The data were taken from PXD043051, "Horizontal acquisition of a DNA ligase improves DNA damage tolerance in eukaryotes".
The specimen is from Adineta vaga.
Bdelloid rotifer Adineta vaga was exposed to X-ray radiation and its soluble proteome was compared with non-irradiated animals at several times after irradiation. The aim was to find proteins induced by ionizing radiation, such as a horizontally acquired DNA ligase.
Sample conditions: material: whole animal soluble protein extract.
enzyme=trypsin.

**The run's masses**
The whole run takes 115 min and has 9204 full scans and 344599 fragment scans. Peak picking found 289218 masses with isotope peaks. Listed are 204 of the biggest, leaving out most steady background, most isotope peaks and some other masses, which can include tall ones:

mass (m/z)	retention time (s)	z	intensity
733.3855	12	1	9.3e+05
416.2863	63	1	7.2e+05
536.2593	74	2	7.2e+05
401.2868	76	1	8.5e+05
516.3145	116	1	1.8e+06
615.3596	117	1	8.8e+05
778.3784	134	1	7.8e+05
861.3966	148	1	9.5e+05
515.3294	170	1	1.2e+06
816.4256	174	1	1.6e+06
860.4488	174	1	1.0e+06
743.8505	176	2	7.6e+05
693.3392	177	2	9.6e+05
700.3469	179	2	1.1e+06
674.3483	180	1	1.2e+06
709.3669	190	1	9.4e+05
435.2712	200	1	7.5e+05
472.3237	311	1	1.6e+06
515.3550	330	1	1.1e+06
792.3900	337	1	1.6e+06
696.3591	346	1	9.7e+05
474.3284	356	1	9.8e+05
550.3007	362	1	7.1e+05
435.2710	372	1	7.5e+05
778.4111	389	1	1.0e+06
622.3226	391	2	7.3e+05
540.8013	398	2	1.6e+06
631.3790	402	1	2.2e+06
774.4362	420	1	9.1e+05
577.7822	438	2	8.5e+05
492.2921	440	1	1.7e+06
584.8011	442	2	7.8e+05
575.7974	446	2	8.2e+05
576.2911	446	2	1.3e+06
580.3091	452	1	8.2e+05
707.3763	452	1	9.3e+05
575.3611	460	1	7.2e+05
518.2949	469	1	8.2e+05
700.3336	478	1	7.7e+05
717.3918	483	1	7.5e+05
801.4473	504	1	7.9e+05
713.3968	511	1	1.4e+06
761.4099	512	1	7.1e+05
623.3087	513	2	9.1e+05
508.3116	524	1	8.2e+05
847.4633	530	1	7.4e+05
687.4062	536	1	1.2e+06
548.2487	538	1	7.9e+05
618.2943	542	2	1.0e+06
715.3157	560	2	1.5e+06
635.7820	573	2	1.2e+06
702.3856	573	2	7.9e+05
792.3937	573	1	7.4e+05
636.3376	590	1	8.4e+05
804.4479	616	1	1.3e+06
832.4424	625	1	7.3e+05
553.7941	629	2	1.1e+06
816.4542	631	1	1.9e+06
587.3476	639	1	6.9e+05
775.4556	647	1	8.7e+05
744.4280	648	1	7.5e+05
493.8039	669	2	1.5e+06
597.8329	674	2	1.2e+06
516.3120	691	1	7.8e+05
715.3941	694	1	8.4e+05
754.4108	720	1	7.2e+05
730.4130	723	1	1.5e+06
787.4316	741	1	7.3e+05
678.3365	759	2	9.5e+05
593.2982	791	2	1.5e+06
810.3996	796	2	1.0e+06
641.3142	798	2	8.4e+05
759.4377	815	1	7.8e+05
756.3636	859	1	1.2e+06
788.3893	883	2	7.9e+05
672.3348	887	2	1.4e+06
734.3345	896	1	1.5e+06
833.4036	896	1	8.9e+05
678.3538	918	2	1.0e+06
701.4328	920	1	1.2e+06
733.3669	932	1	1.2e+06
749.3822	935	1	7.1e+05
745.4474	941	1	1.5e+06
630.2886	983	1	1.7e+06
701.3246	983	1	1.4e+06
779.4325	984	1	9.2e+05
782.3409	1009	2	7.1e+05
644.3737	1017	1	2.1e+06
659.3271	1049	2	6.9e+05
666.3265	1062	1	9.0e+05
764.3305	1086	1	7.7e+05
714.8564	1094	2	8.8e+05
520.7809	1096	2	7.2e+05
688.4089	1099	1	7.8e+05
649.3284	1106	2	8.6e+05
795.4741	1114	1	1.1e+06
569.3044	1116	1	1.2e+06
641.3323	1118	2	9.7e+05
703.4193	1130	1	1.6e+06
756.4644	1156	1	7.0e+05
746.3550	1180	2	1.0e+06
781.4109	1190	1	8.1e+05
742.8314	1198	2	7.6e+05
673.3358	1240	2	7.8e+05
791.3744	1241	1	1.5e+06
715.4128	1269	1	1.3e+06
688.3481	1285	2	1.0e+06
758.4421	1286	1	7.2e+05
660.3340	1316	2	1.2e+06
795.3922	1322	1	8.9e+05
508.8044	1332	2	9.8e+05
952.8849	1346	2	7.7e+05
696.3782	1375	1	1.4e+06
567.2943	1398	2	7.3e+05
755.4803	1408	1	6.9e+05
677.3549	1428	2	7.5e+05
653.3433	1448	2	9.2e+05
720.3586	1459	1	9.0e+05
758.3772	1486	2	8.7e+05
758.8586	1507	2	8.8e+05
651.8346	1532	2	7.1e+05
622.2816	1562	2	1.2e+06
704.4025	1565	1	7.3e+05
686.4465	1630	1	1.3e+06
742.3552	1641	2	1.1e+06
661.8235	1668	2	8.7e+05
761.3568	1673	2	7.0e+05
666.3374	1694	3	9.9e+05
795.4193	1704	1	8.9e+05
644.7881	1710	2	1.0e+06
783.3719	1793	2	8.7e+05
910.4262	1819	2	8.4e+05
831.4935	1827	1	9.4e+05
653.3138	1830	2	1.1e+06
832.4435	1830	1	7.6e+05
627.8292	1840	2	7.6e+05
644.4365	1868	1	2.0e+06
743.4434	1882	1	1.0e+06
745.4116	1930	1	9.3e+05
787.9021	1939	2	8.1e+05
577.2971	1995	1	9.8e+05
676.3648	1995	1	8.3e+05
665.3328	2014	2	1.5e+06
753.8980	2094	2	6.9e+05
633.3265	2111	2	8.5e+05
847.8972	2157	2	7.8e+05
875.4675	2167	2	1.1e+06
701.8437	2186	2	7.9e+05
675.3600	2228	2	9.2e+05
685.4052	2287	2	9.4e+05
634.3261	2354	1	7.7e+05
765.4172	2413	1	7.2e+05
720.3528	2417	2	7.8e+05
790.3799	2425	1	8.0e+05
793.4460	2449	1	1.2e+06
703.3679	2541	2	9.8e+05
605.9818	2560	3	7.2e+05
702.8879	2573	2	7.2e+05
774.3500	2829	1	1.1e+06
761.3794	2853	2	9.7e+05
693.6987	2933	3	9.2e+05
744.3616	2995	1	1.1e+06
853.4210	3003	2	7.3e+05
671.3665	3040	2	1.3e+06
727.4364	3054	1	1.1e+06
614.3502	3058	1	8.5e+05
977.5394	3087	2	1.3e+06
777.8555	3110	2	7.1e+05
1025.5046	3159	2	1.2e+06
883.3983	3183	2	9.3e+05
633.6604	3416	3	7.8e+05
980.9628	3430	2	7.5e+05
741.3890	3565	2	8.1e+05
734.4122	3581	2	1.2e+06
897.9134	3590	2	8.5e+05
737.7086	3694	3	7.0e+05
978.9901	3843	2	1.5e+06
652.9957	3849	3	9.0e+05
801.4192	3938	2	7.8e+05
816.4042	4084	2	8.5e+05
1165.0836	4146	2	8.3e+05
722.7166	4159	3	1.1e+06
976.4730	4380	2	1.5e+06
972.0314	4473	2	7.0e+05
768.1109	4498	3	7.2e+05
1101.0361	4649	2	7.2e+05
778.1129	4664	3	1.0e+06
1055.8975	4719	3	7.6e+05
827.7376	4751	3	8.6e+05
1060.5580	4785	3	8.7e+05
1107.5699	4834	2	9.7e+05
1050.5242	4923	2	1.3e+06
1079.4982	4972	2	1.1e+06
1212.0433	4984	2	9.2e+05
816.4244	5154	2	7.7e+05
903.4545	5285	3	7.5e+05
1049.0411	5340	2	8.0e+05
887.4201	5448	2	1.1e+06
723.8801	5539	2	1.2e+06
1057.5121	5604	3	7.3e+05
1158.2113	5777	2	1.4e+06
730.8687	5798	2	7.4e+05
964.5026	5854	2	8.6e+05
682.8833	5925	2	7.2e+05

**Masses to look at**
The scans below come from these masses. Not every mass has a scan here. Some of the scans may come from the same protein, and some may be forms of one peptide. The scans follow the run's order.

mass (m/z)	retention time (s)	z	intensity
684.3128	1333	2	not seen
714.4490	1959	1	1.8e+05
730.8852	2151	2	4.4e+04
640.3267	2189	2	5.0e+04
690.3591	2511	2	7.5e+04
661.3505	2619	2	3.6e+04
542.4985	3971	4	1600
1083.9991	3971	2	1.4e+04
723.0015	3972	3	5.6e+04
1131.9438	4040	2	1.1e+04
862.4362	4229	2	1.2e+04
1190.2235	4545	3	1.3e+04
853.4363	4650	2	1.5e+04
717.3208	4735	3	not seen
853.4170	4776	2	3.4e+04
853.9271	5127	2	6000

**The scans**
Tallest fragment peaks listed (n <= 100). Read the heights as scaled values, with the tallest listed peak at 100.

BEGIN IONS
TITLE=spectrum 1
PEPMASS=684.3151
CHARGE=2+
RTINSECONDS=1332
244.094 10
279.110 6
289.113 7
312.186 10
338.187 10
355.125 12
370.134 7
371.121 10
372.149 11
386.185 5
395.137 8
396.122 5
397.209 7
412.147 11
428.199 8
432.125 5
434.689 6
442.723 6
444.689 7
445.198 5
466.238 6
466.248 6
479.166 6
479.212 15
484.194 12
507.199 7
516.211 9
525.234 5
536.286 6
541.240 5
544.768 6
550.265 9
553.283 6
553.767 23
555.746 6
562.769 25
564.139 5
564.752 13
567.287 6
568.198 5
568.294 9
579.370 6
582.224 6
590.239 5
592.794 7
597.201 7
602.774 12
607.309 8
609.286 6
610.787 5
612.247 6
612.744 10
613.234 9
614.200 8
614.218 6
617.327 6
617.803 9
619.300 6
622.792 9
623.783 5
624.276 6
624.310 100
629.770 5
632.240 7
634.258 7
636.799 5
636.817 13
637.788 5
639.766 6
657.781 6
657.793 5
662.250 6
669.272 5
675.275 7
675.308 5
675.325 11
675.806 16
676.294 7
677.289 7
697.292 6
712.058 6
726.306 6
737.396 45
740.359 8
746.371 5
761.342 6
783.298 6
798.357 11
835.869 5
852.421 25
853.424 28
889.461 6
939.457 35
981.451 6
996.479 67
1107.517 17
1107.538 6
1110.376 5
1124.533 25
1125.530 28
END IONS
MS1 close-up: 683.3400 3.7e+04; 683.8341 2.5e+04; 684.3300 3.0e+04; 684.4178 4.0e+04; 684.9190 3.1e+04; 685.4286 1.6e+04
Ion assignments: 244.094 (b2); 338.187 (y2); 355.125 (b3-NH3); 372.149 (b3); 412.147 (b4-NH3); 466.238 (y3); 516.211 (b5); 550.265 (y4-NH3); 553.767 (y10-H2O++); 562.769 (y10++); 567.287 (y4); 614.200 (b6-NH3); 617.803 (y11-H2O++); 624.310 (y5); 675.308 (precursor-H2O++); 675.806 (precursor-NH3++); 726.306 (b7-H2O); 737.396 (y6); 852.421 (y7); 853.424 (y7 isotope); 939.457 (y8); 996.479 (y9); 1107.517 (y10-NH3); 1124.533 (y10); 1125.530 (y10 isotope)
Putative peptide: DQQGSDIGTQYR (very strong)
Protein: peptide-methionine (S)-S-oxide reductase (EDS130_LOCUS25928, A0A814X6V2, Adineta ricciae)

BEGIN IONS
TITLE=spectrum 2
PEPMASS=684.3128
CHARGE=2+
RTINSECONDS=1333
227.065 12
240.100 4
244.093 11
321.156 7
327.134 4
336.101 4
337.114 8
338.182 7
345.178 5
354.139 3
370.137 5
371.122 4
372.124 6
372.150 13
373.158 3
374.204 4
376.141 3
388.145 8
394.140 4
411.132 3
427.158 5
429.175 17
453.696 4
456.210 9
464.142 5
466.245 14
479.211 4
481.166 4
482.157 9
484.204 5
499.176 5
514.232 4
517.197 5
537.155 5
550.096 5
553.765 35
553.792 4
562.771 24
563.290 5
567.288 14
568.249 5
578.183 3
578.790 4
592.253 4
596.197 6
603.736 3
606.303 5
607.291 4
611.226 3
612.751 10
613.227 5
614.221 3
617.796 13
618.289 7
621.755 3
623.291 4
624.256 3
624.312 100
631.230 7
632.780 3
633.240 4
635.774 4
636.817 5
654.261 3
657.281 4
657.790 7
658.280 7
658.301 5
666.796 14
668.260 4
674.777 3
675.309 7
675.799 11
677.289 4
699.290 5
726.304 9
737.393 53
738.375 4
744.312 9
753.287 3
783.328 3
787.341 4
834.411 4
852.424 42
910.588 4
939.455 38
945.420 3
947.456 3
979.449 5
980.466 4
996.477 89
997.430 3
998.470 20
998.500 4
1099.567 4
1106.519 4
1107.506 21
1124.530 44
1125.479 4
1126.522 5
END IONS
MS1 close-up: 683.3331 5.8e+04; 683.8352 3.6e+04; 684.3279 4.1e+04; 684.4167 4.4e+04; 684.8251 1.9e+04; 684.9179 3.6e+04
The same precursor as scan 1 and at about the same time. Recurring here: that scan's y4, y5, y6, y7, y8, y9, y10 and y10++.
Ion assignments: 227.065 (b2-NH3); 244.093 (b2); 321.156 (y2-NH3); 338.182 (y2); 354.139 (b3-H2O); 372.150 (b3); 388.145 (int(QGSD)); 429.175 (b4); 466.245 (y3); 499.176 (b5-NH3); 553.765 (y10-H2O++); 562.771 (y10++); 567.288 (y4); 606.303 (y5-H2O); 607.291 (y5-NH3); 613.227 (b6-H2O); 617.796 (y11-H2O++); 618.289 (y11-NH3++); 624.312 (y5); 631.230 (b6); 675.309 (precursor-H2O++); 675.799 (precursor-NH3++); 726.304 (b7-H2O); 737.393 (y6); 744.312 (b7); 783.328 (b8-H2O); 834.411 (y7-H2O); 852.424 (y7); 939.455 (y8); 979.449 (y9-NH3); 996.477 (y9); 1106.519 (y10-H2O); 1107.506 (y10-NH3); 1124.530 (y10)
Putative peptide: DQQGSDIGTQYR (very strong)
Protein: peptide-methionine (S)-S-oxide reductase (EDS130_LOCUS25928, A0A814X6V2, Adineta ricciae)

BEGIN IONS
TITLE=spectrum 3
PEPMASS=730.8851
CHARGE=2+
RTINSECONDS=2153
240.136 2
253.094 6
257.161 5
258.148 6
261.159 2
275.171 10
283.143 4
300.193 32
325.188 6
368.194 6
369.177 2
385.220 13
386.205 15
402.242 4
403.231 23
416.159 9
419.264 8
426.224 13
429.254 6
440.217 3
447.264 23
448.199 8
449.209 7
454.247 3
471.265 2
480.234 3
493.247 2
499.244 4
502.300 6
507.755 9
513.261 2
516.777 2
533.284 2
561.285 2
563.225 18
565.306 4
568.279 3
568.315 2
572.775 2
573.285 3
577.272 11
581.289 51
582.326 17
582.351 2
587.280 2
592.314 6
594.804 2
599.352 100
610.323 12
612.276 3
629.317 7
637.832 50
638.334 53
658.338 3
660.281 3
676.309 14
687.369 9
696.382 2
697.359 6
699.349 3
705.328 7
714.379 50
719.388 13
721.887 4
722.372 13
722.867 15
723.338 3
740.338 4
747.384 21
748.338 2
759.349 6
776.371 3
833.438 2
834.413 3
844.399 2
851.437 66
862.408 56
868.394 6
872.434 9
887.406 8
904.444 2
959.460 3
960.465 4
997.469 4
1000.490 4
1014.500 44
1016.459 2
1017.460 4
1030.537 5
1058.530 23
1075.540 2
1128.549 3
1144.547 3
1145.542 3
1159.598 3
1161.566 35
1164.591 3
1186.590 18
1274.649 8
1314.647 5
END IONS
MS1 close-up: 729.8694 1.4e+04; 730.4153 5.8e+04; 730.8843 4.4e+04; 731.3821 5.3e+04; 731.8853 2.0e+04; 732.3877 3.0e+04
Ion assignments: 253.094 (int(HD)); 257.161 (y2-H2O); 258.148 (y2-NH3); 261.159 (int(IF)); 275.171 (y2); 300.193 (b3); 325.188 (int(PVQ)); 385.220 (y3-H2O); 386.205 (y3-NH3); 403.231 (y3); 416.159 (int(YHD)); 419.264 (a4); 426.224 (y7++); 429.254 (b4-H2O); 440.217 (int(DPVQ)); 447.264 (b4); 448.199 (int(FYH)); 480.234 (b8++); 499.244 (y8-NH3++); 502.300 (y4); 507.755 (y8++); 561.285 (int(IFYH)); 563.225 (int(FYHD)); 572.775 (y9-NH3++); 581.289 (y9++); 582.326 (y5-NH3); 592.314 (b5-H2O); 599.352 (y5); 610.323 (b5); 629.317 (y10-NH3++); 637.832 (y10++); 638.334 (y10++ isotope); 687.369 (y11++); 697.359 (y6-NH3); 714.379 (y6); 719.388 (a6); 722.372 (precursor-NH3++); 722.867 (precursor-NH3++ isotope); 747.384 (b6); 833.438 (y7-H2O); 834.413 (y7-NH3); 844.399 (b7-H2O); 851.437 (y7); 862.408 (b7); 959.460 (b8); 960.465 (b8 isotope); 997.469 (y8-NH3); 1014.500 (y8); 1030.537 (a9); 1058.530 (b9); 1144.547 (y9-NH3); 1145.542 (y9-NH3 isotope); 1161.566 (y9); 1186.590 (b10); 1274.649 (y10); 1314.647 (b11)
Putative peptide: SVIFYHDPVQQK (very strong)
Protein: peptide-methionine (S)-S-oxide reductase (EDS130_LOCUS25928, A0A814X6V2, Adineta ricciae)

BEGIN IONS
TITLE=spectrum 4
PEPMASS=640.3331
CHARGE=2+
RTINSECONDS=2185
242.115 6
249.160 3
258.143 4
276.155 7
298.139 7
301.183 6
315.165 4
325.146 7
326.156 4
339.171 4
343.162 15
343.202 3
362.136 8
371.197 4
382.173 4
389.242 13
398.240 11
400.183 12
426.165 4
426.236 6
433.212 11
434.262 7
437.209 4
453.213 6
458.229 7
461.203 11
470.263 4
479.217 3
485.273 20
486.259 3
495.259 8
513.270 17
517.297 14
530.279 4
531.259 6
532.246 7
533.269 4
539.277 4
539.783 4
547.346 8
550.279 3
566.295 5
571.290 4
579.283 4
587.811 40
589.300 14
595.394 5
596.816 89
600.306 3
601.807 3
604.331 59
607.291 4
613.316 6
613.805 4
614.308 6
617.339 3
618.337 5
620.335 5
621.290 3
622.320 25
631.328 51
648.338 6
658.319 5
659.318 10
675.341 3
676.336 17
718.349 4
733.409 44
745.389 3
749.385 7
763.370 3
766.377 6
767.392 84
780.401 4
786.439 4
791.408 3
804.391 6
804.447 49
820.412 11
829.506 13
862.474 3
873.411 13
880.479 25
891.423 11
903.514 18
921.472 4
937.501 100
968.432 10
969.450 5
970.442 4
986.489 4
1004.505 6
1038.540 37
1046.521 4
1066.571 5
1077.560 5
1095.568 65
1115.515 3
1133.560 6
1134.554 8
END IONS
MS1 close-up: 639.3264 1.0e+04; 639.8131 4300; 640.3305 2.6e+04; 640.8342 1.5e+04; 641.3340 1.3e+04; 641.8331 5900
Ion assignments: 242.115 (b3); 258.143 (y2-H2O); 276.155 (y2); 315.165 (a4); 325.146 (b4-H2O); 343.162 (b4); 382.173 (b5-H2O); 389.242 (y3); 400.183 (b5); 426.236 (int(PGTGL)); 485.273 (a6); 495.259 (b6-H2O); 513.270 (b6); 517.297 (y4); 539.277 (y10-H2O++); 539.783 (y10-NH3++); 587.811 (y11-H2O++); 589.300 (int(PGTGLY)); 596.816 (y11++); 604.331 (y5); 631.328 (precursor-H2O++); 648.338 (a7); 658.319 (b7-H2O); 676.336 (b7); 749.385 (y6-H2O); 763.370 (b8); 767.392 (y6); 862.474 (y7-H2O); 873.411 (b9-H2O); 880.479 (y7); 891.423 (b9); 937.501 (y8); 986.489 (b10-H2O); 1004.505 (b10); 1038.540 (y9); 1077.560 (y10-H2O); 1095.568 (y10); 1133.560 (b11); 1134.554 (b11 isotope)
Putative peptide: SPGTGLYSQLEK (very strong)
Protein: NAD-dependent protein deacetylase (EDS130_LOCUS26066, A0A815IG82, Adineta ricciae)

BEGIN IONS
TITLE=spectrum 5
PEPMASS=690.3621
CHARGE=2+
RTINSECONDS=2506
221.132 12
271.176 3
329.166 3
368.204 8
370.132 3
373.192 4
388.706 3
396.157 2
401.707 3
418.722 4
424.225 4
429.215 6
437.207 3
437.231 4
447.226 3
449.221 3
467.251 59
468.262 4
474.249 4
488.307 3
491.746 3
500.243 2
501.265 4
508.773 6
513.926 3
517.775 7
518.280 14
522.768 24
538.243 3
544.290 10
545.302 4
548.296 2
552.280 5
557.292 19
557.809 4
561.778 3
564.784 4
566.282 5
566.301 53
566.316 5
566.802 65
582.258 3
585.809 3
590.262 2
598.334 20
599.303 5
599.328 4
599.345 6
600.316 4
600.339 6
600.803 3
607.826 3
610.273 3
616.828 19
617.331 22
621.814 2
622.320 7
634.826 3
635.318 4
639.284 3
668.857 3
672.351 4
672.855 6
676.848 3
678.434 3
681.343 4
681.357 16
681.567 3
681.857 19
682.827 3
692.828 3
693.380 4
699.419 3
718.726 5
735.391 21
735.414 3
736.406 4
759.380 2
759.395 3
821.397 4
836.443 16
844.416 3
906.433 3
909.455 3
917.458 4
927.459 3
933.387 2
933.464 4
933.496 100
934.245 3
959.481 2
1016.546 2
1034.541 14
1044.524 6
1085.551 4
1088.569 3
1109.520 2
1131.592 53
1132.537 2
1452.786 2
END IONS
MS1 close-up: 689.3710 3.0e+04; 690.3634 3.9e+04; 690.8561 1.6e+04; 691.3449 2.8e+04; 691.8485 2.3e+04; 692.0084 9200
Ion assignments: 221.132 (a2); 271.176 (y2-NH3); 368.204 (y5++); 418.722 (y6++); 424.225 (int(YFI)); 429.215 (b4-H2O); 447.226 (b4); 467.251 (y7++); 508.773 (y8-H2O++); 517.775 (y8++); 557.292 (y9-H2O++); 566.301 (y9++); 566.802 (y9++ isotope); 598.334 (y4); 607.826 (y10-H2O++); 616.828 (y10++); 617.331 (y10++ isotope); 681.357 (precursor-H2O++); 681.857 (precursor-H2O++ isotope); 735.391 (y5); 759.380 (int(PTHYFI)); 836.443 (y6); 933.496 (y7); 1034.541 (y8); 1131.592 (y9)
Putative peptide: FTPTPTHYFIR (strong)
Protein: NAD-dependent protein deacetylase (EDS130_LOCUS26066, A0A815IG82, Adineta ricciae)

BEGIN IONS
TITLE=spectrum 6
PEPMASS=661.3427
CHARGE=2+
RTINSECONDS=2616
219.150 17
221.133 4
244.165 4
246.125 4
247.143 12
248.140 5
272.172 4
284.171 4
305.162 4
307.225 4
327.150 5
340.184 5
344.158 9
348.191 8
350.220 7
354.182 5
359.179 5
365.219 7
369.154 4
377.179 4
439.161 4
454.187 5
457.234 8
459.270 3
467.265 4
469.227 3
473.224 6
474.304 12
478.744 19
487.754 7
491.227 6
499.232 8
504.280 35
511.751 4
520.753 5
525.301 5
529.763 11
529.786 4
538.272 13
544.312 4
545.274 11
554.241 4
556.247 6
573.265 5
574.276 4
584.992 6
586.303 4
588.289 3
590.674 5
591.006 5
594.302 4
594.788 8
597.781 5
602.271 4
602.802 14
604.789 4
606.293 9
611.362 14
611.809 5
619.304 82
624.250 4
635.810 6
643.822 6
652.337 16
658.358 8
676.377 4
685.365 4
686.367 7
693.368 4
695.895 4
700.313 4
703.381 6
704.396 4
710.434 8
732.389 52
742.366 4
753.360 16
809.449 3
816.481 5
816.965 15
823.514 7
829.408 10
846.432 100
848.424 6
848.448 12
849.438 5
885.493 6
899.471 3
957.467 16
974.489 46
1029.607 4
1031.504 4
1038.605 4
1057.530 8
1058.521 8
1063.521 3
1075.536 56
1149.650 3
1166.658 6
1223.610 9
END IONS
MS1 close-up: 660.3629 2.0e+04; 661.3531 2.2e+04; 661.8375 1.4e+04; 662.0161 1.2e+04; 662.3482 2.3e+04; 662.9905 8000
Ion assignments: 219.150 (a2); 247.143 (b2); 344.158 (int(TQN)); 348.191 (b3); 377.179 (int(FTQ)); 478.744 (y8-H2O++); 487.754 (y8++); 491.227 (int(FTQN)); 504.280 (y4); 529.763 (y9-NH3++); 538.272 (y9++); 573.265 (b5-NH3); 602.271 (y5-NH3); 602.802 (y10-H2O++); 611.809 (y10++); 619.304 (y5); 652.337 (precursor-H2O++); 685.365 (b6-H2O); 703.381 (b6); 732.389 (y6); 829.408 (y7-NH3); 846.432 (y7); 957.467 (y8-NH3); 974.489 (y8); 1057.530 (y9-H2O); 1058.521 (y9-NH3); 1075.536 (y9)
Putative peptide: VFTQNIDSLER (very strong)
Protein: NAD-dependent protein deacetylase (EDS130_LOCUS26066, A0A815IG82, Adineta ricciae)

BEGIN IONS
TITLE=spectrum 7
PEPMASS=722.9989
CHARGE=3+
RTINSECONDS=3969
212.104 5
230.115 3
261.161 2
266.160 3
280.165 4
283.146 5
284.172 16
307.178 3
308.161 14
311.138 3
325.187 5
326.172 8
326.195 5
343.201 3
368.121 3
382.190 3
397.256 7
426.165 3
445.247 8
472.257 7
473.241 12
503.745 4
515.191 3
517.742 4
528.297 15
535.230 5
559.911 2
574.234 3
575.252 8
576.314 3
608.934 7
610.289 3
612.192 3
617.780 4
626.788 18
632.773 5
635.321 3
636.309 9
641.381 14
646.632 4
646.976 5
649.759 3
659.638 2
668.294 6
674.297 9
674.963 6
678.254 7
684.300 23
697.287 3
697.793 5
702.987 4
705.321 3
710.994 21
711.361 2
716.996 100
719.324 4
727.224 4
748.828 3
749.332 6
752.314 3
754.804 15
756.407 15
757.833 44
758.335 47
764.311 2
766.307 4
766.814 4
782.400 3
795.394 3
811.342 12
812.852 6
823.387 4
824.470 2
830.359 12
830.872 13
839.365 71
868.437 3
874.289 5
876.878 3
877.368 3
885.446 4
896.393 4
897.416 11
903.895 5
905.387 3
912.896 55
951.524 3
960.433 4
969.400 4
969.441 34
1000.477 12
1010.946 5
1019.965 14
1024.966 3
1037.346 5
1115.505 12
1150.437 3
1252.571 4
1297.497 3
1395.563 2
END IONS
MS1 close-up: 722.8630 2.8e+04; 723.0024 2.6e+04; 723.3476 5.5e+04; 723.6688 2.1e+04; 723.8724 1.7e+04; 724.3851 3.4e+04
Ion assignments: 212.104 (b2-H2O); 230.115 (b2); 261.161 (int(LF)); 266.160 (y2-H2O); 283.146 (int(FY-CO)); 284.172 (y2); 311.138 (int(FY)); 325.187 (b3-H2O); 326.172 (b3-NH3); 343.201 (b3); 368.121 (int(DHD)); 382.190 (int(MLH)); 397.256 (y3); 426.165 (int(YFD)); 472.257 (b4-H2O); 473.241 (b4-NH3); 515.191 (int(FDHD)); 517.742 (b8-H2O++); 528.297 (y4); 575.252 (b9-H2O++); 608.934 (y14+++); 617.780 (y10-H2O++); 626.788 (y10++); 632.773 (b10-H2O++); 635.321 (b5-H2O); 636.309 (b5-NH3); 641.381 (y5); 646.632 (y15+++); 684.300 (y11++); 697.287 (b11-H2O++); 697.793 (b11-H2O++ isotope); 716.996 (precursor-H2O+++); 748.828 (y12-H2O++); 749.332 (y12-H2O++ isotope); 754.804 (b12-H2O++); 756.407 (y6); 757.833 (y12++); 758.335 (y12++ isotope); 811.342 (b13-H2O++); 830.359 (y13-H2O++); 839.365 (y13++); 885.446 (y7); 897.416 (b7-H2O); 903.895 (y14-H2O++); 912.896 (y14++); 960.433 (y15-H2O++); 969.441 (y15++); 1000.477 (y8); 1010.946 (b16++); 1019.965 (y16++); 1115.505 (y9); 1252.571 (y10)
Putative peptide: QTLFYFDHDDEDIMLHK (very strong)
Protein: a variant or close relative of type I protein arginine methyltransferase (XAT740_LOCUS51898, A0A816D4V6, Adineta ricciae)

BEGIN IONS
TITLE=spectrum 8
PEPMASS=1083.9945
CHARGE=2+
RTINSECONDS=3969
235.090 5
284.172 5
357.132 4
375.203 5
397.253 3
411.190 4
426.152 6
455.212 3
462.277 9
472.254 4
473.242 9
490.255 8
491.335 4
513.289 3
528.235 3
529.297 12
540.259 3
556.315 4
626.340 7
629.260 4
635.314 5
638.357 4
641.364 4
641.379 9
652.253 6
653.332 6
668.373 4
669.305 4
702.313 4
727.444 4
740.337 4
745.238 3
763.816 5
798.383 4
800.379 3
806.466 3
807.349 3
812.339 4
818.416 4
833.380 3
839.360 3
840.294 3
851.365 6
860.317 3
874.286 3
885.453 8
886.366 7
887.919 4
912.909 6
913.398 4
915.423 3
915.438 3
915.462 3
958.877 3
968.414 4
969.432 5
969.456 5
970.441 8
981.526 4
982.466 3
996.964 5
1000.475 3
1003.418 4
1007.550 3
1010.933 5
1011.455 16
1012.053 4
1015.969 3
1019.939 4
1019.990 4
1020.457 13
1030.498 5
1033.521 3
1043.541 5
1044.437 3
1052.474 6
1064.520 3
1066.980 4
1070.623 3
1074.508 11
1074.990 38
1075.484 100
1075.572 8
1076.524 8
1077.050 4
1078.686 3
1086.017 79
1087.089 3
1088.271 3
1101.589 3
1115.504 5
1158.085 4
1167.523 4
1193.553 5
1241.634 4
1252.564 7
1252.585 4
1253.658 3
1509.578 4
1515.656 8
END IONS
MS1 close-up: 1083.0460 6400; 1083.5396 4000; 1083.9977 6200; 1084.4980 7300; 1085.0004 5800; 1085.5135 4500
Same neutral mass as scan 7, at another charge and at about the same time. The peaks in common include that scan's y5, y7, y8, y9, y10, y13++, y14++ and y15++.
Ion assignments: 284.172 (y2); 397.253 (y3); 472.254 (b4-H2O); 473.242 (b4-NH3); 635.314 (b5-H2O); 641.379 (y5); 653.332 (b5); 763.816 (b12++); 839.360 (y13++); 885.453 (y7); 912.909 (y14++); 915.423 (b7); 969.432 (y15++); 982.466 (y8-H2O); 1000.475 (y8); 1010.933 (b16++); 1011.455 (y16-NH3++); 1052.474 (b8); 1074.990 (precursor-H2O++); 1075.484 (precursor-NH3++); 1115.504 (y9); 1167.523 (b9); 1252.564 (y10); 1509.578 (b12-NH3)
Putative peptide: QTLFYFDHDDEDIMLHK (very strong)
Protein: a variant or close relative of type I protein arginine methyltransferase (XAT740_LOCUS51898, A0A816D4V6, Adineta ricciae)

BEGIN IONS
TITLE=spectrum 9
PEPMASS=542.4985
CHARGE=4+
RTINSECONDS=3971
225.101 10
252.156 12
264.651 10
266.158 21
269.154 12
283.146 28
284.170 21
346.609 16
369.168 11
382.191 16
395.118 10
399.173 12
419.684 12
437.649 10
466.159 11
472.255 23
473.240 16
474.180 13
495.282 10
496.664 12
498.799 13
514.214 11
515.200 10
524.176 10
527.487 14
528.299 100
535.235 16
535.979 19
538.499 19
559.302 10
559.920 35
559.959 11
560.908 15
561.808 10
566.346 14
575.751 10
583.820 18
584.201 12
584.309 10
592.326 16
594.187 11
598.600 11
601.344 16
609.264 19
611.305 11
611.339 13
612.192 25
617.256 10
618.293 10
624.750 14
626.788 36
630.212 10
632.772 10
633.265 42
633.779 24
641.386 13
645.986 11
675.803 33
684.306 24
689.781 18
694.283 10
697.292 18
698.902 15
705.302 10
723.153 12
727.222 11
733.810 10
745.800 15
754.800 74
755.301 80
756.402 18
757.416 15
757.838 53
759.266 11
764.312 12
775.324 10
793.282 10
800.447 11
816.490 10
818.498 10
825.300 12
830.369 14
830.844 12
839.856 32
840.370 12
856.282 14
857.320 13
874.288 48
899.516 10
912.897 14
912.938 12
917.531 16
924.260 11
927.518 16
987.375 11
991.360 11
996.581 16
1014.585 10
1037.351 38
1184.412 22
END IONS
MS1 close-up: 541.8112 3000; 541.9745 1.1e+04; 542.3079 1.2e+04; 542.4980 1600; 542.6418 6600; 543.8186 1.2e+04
The same neutral mass as scan 8, in a different charge state and at about the same time. The peaks in common include scan 8's y2, y5 and y14++.
Ion assignments: 264.651 (y4++); 284.170 (y2); 382.191 (int(MLH)); 472.255 (b4-H2O); 473.240 (b4-NH3); 528.299 (y4); 559.920 (y13+++); 575.751 (b9-NH3++); 626.788 (y10++); 632.772 (b10-H2O++); 633.265 (b10-NH3++); 641.386 (y5); 684.306 (y11++); 697.292 (b11-H2O++); 754.800 (b12-H2O++); 755.301 (b12-NH3++); 756.402 (y6); 757.838 (y12++); 830.369 (y13-H2O++); 830.844 (y13-NH3++); 912.897 (y14++)
Putative peptide: QTLFYFDHDDEDIMLHK (very strong)
Protein: a variant or close relative of type I protein arginine methyltransferase (XAT740_LOCUS51898, A0A816D4V6, Adineta ricciae)

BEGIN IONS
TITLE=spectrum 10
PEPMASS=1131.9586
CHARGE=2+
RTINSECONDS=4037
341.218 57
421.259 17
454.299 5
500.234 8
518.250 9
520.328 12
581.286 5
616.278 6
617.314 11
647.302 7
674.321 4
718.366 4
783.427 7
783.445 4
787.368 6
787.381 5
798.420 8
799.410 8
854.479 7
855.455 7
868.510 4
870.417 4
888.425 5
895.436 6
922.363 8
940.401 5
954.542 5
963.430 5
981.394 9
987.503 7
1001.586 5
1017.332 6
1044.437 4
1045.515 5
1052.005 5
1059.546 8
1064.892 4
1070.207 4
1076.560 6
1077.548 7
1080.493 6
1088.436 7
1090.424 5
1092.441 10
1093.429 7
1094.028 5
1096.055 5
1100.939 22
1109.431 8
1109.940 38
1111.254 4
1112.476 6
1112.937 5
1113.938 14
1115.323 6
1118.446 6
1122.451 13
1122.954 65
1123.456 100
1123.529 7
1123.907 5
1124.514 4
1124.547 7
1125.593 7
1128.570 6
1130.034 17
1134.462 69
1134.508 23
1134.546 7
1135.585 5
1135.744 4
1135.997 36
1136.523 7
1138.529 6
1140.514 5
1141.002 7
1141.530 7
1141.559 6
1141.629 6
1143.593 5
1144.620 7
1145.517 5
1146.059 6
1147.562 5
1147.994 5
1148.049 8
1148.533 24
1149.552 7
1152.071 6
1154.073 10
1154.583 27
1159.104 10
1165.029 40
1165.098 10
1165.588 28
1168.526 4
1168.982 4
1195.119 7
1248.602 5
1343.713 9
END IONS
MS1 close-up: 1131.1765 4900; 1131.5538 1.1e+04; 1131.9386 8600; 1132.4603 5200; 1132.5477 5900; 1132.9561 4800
Ion assignments: no ion series assigned
Putative peptide: no reliable match

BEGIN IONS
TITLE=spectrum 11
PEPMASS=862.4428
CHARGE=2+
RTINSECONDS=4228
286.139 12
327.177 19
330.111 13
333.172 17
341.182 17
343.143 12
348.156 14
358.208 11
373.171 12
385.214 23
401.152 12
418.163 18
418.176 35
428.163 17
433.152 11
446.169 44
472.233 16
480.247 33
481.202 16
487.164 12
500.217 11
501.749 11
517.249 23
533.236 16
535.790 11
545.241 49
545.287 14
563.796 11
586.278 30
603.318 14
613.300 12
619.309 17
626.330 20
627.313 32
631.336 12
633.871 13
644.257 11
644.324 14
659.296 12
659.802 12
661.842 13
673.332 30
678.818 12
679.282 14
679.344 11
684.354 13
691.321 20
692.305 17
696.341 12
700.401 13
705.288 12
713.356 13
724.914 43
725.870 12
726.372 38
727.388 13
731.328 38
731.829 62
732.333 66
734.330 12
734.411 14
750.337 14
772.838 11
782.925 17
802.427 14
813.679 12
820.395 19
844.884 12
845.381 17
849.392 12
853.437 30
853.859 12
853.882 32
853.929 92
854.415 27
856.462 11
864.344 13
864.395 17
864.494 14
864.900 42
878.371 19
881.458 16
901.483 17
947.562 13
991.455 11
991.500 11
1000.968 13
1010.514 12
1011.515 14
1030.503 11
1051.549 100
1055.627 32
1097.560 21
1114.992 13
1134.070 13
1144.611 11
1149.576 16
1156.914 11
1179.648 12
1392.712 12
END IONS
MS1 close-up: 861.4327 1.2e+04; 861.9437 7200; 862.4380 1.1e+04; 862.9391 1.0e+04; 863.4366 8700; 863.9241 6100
Ion assignments: 286.139 (int(DGI)); 333.172 (y3); 341.182 (int(KPD)); 418.176 (a4); 428.163 (b4-H2O); 446.169 (b4); 480.247 (y4); 545.241 (b5); 627.313 (y5); 631.336 (y11-NH3++); 673.332 (b6); 696.341 (b12++); 724.914 (y13++); 726.372 (y6); 853.437 (precursor-H2O++); 853.929 (precursor-NH3++); 1051.549 (y9); 1097.560 (b10); 1179.648 (y10)
Putative peptide: C[+57.0215]DGIVKPDIVFFGEK (very strong)
Protein: NAD-dependent protein deacetylase (EDS130_LOCUS26066, A0A815IG82, Adineta ricciae)

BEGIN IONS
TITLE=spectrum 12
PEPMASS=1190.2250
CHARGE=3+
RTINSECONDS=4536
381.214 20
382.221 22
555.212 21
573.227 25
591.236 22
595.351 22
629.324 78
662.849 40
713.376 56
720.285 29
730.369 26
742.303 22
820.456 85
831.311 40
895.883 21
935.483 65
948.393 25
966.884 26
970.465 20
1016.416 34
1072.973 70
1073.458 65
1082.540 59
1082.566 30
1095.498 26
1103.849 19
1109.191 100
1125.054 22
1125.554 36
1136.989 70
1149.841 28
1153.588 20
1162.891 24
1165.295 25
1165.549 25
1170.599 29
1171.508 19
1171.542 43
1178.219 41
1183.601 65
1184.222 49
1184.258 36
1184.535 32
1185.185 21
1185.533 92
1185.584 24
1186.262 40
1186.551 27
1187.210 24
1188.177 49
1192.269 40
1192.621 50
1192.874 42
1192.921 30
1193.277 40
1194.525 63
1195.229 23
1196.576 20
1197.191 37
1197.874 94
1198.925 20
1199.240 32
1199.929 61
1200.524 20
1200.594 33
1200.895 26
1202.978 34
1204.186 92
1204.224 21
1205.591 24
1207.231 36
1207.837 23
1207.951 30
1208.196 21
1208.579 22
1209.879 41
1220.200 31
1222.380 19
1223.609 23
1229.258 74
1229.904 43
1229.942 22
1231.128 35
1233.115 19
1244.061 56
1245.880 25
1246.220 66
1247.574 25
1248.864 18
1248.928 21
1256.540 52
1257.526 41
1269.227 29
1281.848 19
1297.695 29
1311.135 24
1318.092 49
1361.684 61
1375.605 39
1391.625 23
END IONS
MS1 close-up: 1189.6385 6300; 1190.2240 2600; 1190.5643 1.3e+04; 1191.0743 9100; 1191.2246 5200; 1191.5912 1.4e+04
Ion assignments: 381.214 (y3); 573.227 (b5-H2O); 591.236 (b5); 595.351 (y5); 720.285 (b6); 820.456 (y7); 831.311 (b7-H2O); 935.483 (y8); 948.393 (b8); 1072.973 (b19++); 1082.540 (y9); 1136.989 (b20++); 1183.601 (y10); 1184.222 (precursor-H2O+++); 1184.535 (b21-H2O++); 1231.128 (y22++); 1244.061 (b22++); 1311.135 (y23++)
Putative peptide: DNPTYQ[+0.9840]EVC[+57.0215]TGNTKHAEVVQITFDPQTIAYK (strong)
Protein: peptide-methionine (S)-S-oxide reductase (EDS130_LOCUS25928, A0A814X6V2, Adineta ricciae)

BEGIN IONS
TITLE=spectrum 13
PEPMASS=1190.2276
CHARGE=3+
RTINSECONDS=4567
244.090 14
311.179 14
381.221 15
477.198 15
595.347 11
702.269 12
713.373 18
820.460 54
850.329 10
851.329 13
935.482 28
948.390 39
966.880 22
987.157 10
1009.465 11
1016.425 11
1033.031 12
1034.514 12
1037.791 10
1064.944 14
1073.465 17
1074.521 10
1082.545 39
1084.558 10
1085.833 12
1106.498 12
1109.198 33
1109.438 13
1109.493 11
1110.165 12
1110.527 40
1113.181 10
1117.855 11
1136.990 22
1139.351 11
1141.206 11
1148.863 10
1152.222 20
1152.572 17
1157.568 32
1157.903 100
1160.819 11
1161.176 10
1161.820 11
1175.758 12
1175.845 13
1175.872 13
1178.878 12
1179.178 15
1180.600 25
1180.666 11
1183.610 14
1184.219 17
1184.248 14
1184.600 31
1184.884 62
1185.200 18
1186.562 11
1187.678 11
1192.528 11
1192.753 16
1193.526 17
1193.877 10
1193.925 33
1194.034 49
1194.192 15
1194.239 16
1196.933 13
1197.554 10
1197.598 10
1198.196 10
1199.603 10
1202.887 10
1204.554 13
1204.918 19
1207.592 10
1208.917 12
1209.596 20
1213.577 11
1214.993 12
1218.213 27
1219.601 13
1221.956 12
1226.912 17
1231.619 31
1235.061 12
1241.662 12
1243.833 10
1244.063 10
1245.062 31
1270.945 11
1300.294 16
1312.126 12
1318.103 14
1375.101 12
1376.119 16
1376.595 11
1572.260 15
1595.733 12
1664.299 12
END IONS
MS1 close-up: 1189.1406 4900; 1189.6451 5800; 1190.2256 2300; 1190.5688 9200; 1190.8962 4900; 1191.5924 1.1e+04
Ion assignments: 381.221 (y3); 595.347 (y5); 702.269 (b6-H2O); 820.460 (y7); 935.482 (y8); 948.390 (b8); 1082.545 (y9); 1136.990 (b20++); 1180.600 (y21++); 1183.610 (y10); 1184.219 (precursor-H2O+++); 1235.061 (b22-H2O++); 1244.063 (b22++); 1375.101 (b24++)
Putative peptide: DN[+0.9840]PTYQEVC[+57.0215]TGNTKHAEVVQITFDPQTIAYK (very weak) / DNPTYQ[+0.9840]EVC[+57.0215]TGNTKHAEVVQITFDPQTIAYK (very weak)
The site of the modification is ambiguous.
Protein: peptide-methionine (S)-S-oxide reductase (EDS130_LOCUS25928, A0A814X6V2, Adineta ricciae), if the peptide is right

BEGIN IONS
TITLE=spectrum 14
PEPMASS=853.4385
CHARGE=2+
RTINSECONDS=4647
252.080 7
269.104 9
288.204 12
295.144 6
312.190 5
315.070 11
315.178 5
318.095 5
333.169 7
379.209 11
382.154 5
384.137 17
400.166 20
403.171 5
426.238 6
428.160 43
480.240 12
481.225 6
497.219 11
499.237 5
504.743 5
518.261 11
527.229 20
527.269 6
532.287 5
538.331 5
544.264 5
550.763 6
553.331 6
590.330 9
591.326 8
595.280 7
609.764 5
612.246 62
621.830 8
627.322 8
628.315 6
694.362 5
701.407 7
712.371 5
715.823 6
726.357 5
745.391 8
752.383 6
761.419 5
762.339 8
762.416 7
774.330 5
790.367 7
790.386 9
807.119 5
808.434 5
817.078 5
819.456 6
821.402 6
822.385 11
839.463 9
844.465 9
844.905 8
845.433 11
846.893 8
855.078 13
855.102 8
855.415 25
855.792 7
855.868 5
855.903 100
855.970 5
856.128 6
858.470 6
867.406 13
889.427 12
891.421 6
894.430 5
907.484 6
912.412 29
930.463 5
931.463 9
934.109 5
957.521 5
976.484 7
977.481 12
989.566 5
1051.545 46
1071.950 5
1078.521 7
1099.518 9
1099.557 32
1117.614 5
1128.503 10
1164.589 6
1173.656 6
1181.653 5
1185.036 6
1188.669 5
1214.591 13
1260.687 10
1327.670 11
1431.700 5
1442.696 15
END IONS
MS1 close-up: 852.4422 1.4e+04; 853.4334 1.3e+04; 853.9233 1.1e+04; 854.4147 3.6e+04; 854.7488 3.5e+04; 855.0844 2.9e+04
Against scan 11, the neutral mass is about 18.01 Da lighter. Recurring here: that scan's y4, y5 and y9. Moved by the same mass: scan 11's b4 to 428.160, b5 to 527.229.
Ion assignments: 315.070 (b3); 400.166 (a4); 428.160 (b4); 480.240 (y4); 499.237 (a5); 527.229 (b5); 590.330 (y10++); 627.322 (y5); 752.383 (b7); 839.463 (y7); 844.905 (precursor-NH3++); 867.406 (b8); 1051.545 (y9); 1260.687 (y11-H2O)
Putative peptide: C[+57.0215]D[-18.0106]GIVKPDIVFFGEK (strong)
Protein: NAD-dependent protein deacetylase (EDS130_LOCUS26066, A0A815IG82, Adineta ricciae)

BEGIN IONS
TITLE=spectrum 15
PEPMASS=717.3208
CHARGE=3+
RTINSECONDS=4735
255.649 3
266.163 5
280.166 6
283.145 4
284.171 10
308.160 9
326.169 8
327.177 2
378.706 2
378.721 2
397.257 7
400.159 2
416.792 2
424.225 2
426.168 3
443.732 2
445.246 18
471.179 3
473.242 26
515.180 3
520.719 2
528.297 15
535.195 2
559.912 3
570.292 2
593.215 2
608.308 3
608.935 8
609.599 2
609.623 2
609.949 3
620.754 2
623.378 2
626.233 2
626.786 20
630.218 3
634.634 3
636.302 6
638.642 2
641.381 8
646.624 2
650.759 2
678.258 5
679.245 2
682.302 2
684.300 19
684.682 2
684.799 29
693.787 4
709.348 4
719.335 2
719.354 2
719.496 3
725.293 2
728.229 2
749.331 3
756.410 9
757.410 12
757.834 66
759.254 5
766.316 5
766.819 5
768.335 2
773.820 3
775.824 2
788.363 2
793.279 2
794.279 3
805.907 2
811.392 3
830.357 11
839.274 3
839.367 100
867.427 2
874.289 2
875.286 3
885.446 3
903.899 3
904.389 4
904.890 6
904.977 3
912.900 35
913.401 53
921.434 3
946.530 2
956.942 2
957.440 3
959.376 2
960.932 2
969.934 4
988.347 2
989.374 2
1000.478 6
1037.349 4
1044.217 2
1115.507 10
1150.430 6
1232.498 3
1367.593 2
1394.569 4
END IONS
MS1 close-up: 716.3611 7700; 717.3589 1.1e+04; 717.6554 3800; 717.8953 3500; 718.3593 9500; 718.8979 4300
Against scan 9, this peptide measures about 17.02 Da lighter. The peaks in common include scan 9's y2, y4, y5, y6, y10++, y11++, y12++ and y14++.
Ion assignments: 266.163 (y2-H2O); 284.171 (y2); 308.160 (b3-H2O); 326.169 (b3); 378.706 (y6++); 397.257 (y3); 400.159 (int(FDH)); 424.225 (int(LFY)); 426.168 (int(YFD)); 445.246 (a4); 473.242 (b4); 528.297 (y4); 608.308 (a5); 608.935 (y14+++); 626.786 (y10++); 636.302 (b5); 641.381 (y5); 684.300 (y11++); 684.799 (y11++ isotope); 756.410 (y6); 757.834 (y12++); 830.357 (y13-H2O++); 839.367 (y13++); 885.446 (y7); 903.899 (y14-H2O++); 904.389 (y14-NH3++); 904.890 (y14-NH3++ isotope); 912.900 (y14++); 913.401 (y14++ isotope); 960.932 (y15-NH3++); 1000.478 (y8); 1115.507 (y9); 1367.593 (y11); 1394.569 (b11)
Putative peptide: [-17.0265]-QTLFYFDHDDEDIMLHK (very strong)
Protein: a variant or close relative of type I protein arginine methyltransferase (XAT740_LOCUS51898, A0A816D4V6, Adineta ricciae)

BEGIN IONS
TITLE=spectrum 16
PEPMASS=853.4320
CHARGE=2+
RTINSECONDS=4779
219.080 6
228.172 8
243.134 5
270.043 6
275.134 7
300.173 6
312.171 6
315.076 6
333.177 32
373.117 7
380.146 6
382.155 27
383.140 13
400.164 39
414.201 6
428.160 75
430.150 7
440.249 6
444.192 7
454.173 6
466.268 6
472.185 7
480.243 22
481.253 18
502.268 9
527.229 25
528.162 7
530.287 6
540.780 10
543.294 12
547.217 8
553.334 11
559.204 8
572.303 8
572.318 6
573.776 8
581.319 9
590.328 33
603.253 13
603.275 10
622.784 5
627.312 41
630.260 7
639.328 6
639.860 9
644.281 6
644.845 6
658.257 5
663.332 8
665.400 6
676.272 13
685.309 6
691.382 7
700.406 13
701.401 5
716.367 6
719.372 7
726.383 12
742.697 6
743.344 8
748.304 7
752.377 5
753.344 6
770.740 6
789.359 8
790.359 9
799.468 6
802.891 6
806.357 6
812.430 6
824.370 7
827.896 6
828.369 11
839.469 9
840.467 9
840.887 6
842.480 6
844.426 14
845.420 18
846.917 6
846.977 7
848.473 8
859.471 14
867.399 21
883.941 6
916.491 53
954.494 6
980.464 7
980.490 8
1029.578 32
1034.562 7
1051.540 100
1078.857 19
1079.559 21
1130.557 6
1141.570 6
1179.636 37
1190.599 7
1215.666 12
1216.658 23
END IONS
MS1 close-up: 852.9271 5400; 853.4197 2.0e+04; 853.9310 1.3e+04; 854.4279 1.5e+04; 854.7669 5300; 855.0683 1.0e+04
Same precursor as scan 14, but 2 min later. The peaks in common include that scan's b5, b7, b8, y4, y5, y7, y9 and y10++.
Ion assignments: 315.076 (b3); 333.177 (y3); 400.164 (a4); 428.160 (b4); 440.249 (int(VKPD)); 480.243 (y4); 527.229 (b5); 581.319 (y10-H2O++); 590.328 (y10++); 627.312 (y5); 639.860 (y11++); 719.372 (int(PDIVFF)); 726.383 (y6); 752.377 (b7); 839.469 (y7); 840.467 (y7 isotope); 844.426 (precursor-H2O++); 867.399 (b8); 954.494 (y8); 980.490 (b9); 1051.540 (y9); 1079.559 (b10); 1179.636 (y10)
Putative peptide: C[+57.0215]D[-18.0106]GIVKPDIVFFGEK (strong)
Protein: NAD-dependent protein deacetylase (EDS130_LOCUS26066, A0A815IG82, Adineta ricciae)

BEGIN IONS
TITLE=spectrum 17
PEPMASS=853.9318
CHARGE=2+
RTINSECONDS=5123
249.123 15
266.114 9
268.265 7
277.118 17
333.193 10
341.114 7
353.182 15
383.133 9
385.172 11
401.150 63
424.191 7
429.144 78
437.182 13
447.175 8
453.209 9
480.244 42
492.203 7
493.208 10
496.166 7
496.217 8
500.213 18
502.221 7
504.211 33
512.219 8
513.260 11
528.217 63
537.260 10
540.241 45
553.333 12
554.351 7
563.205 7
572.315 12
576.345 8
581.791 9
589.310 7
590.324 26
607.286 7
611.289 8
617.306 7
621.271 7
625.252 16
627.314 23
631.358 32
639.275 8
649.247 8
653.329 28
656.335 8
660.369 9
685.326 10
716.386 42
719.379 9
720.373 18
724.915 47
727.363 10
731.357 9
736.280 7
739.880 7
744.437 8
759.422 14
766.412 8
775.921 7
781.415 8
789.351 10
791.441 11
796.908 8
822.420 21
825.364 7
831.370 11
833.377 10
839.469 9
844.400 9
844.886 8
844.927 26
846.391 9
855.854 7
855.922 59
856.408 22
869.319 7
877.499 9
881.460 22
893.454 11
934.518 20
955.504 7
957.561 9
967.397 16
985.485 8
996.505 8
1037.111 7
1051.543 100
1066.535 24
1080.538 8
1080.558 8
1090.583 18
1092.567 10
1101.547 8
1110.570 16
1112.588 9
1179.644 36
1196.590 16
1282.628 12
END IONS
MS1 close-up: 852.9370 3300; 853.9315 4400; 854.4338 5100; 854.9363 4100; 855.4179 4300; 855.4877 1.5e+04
Against scan 11, this peptide measures about 17.02 Da lighter. Shared peaks include that scan's y4, y5, y9, y10 and y13++. Shifted by that mass: scan 11's b4 to 429.144, b5 to 528.217, b10 to 1080.538.
Ion assignments: 401.150 (a4); 429.144 (b4); 480.244 (y4); 528.217 (b5); 590.324 (y10++); 627.314 (y5); 639.275 (b6-NH3); 719.379 (int(PDIVFF)); 724.915 (y13++); 839.469 (y7); 844.927 (precursor-H2O++); 1051.543 (y9); 1080.538 (b10); 1179.644 (y10)
Putative peptide: C[+39.9949]DGIVKPDIVFFGEK (moderate)
Protein: NAD-dependent protein deacetylase (EDS130_LOCUS26066, A0A815IG82, Adineta ricciae), if the peptide is right

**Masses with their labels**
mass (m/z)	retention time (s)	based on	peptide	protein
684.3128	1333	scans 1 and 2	DQQGSDIGTQYR	peptide-methionine (S)-S-oxide reductase (A0A814X6V2)
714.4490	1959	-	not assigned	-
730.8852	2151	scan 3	SVIFYHDPVQQK	peptide-methionine (S)-S-oxide reductase (A0A814X6V2)
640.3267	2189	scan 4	SPGTGLYSQLEK	NAD-dependent protein deacetylase (A0A815IG82)
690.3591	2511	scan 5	FTPTPTHYFIR	NAD-dependent protein deacetylase (A0A815IG82)
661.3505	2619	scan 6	VFTQNIDSLER	NAD-dependent protein deacetylase (A0A815IG82)
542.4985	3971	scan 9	QTLFYFDHDDEDIMLHK	a variant or close relative of type I protein arginine methyltransferase (A0A816D4V6)
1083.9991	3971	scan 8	QTLFYFDHDDEDIMLHK	a variant or close relative of type I protein arginine methyltransferase (A0A816D4V6)
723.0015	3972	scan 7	QTLFYFDHDDEDIMLHK	a variant or close relative of type I protein arginine methyltransferase (A0A816D4V6)
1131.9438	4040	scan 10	not assigned	-
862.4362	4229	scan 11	C[+57.0215]DGIVKPDIVFFGEK	NAD-dependent protein deacetylase (A0A815IG82)
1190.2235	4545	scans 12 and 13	DNPTYQ[+0.9840]EVC[+57.0215]TGNTKHAEVVQITFDPQTIAYK	peptide-methionine (S)-S-oxide reductase (A0A814X6V2)
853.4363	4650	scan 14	C[+57.0215]D[-18.0106]GIVKPDIVFFGEK	NAD-dependent protein deacetylase (A0A815IG82)
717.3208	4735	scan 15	[-17.0265]-QTLFYFDHDDEDIMLHK	a variant or close relative of type I protein arginine methyltransferase (A0A816D4V6)
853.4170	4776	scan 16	C[+57.0215]D[-18.0106]GIVKPDIVFFGEK	NAD-dependent protein deacetylase (A0A815IG82)
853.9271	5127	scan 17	C[+39.9949]DGIVKPDIVFFGEK (uncertain)	NAD-dependent protein deacetylase (A0A815IG82), if the peptide is right

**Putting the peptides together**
- Scans 1, 2, 3 and 12: 3 peptides of peptide-methionine (S)-S-oxide reductase (EDS130_LOCUS25928, A0A814X6V2, Adineta ricciae). These scans cover residues 44-74 and 90-113 of its 187 residues. Scan 13 may belong here too.
- Scans 4, 5, 6, 11, 14 and 16: 4 peptides of NAD-dependent protein deacetylase (EDS130_LOCUS26066, A0A815IG82, Adineta ricciae). These scans cover residues 91-102, 136-146, 157-167 and 215-229 of its 375 residues. Scan 17 may belong here too.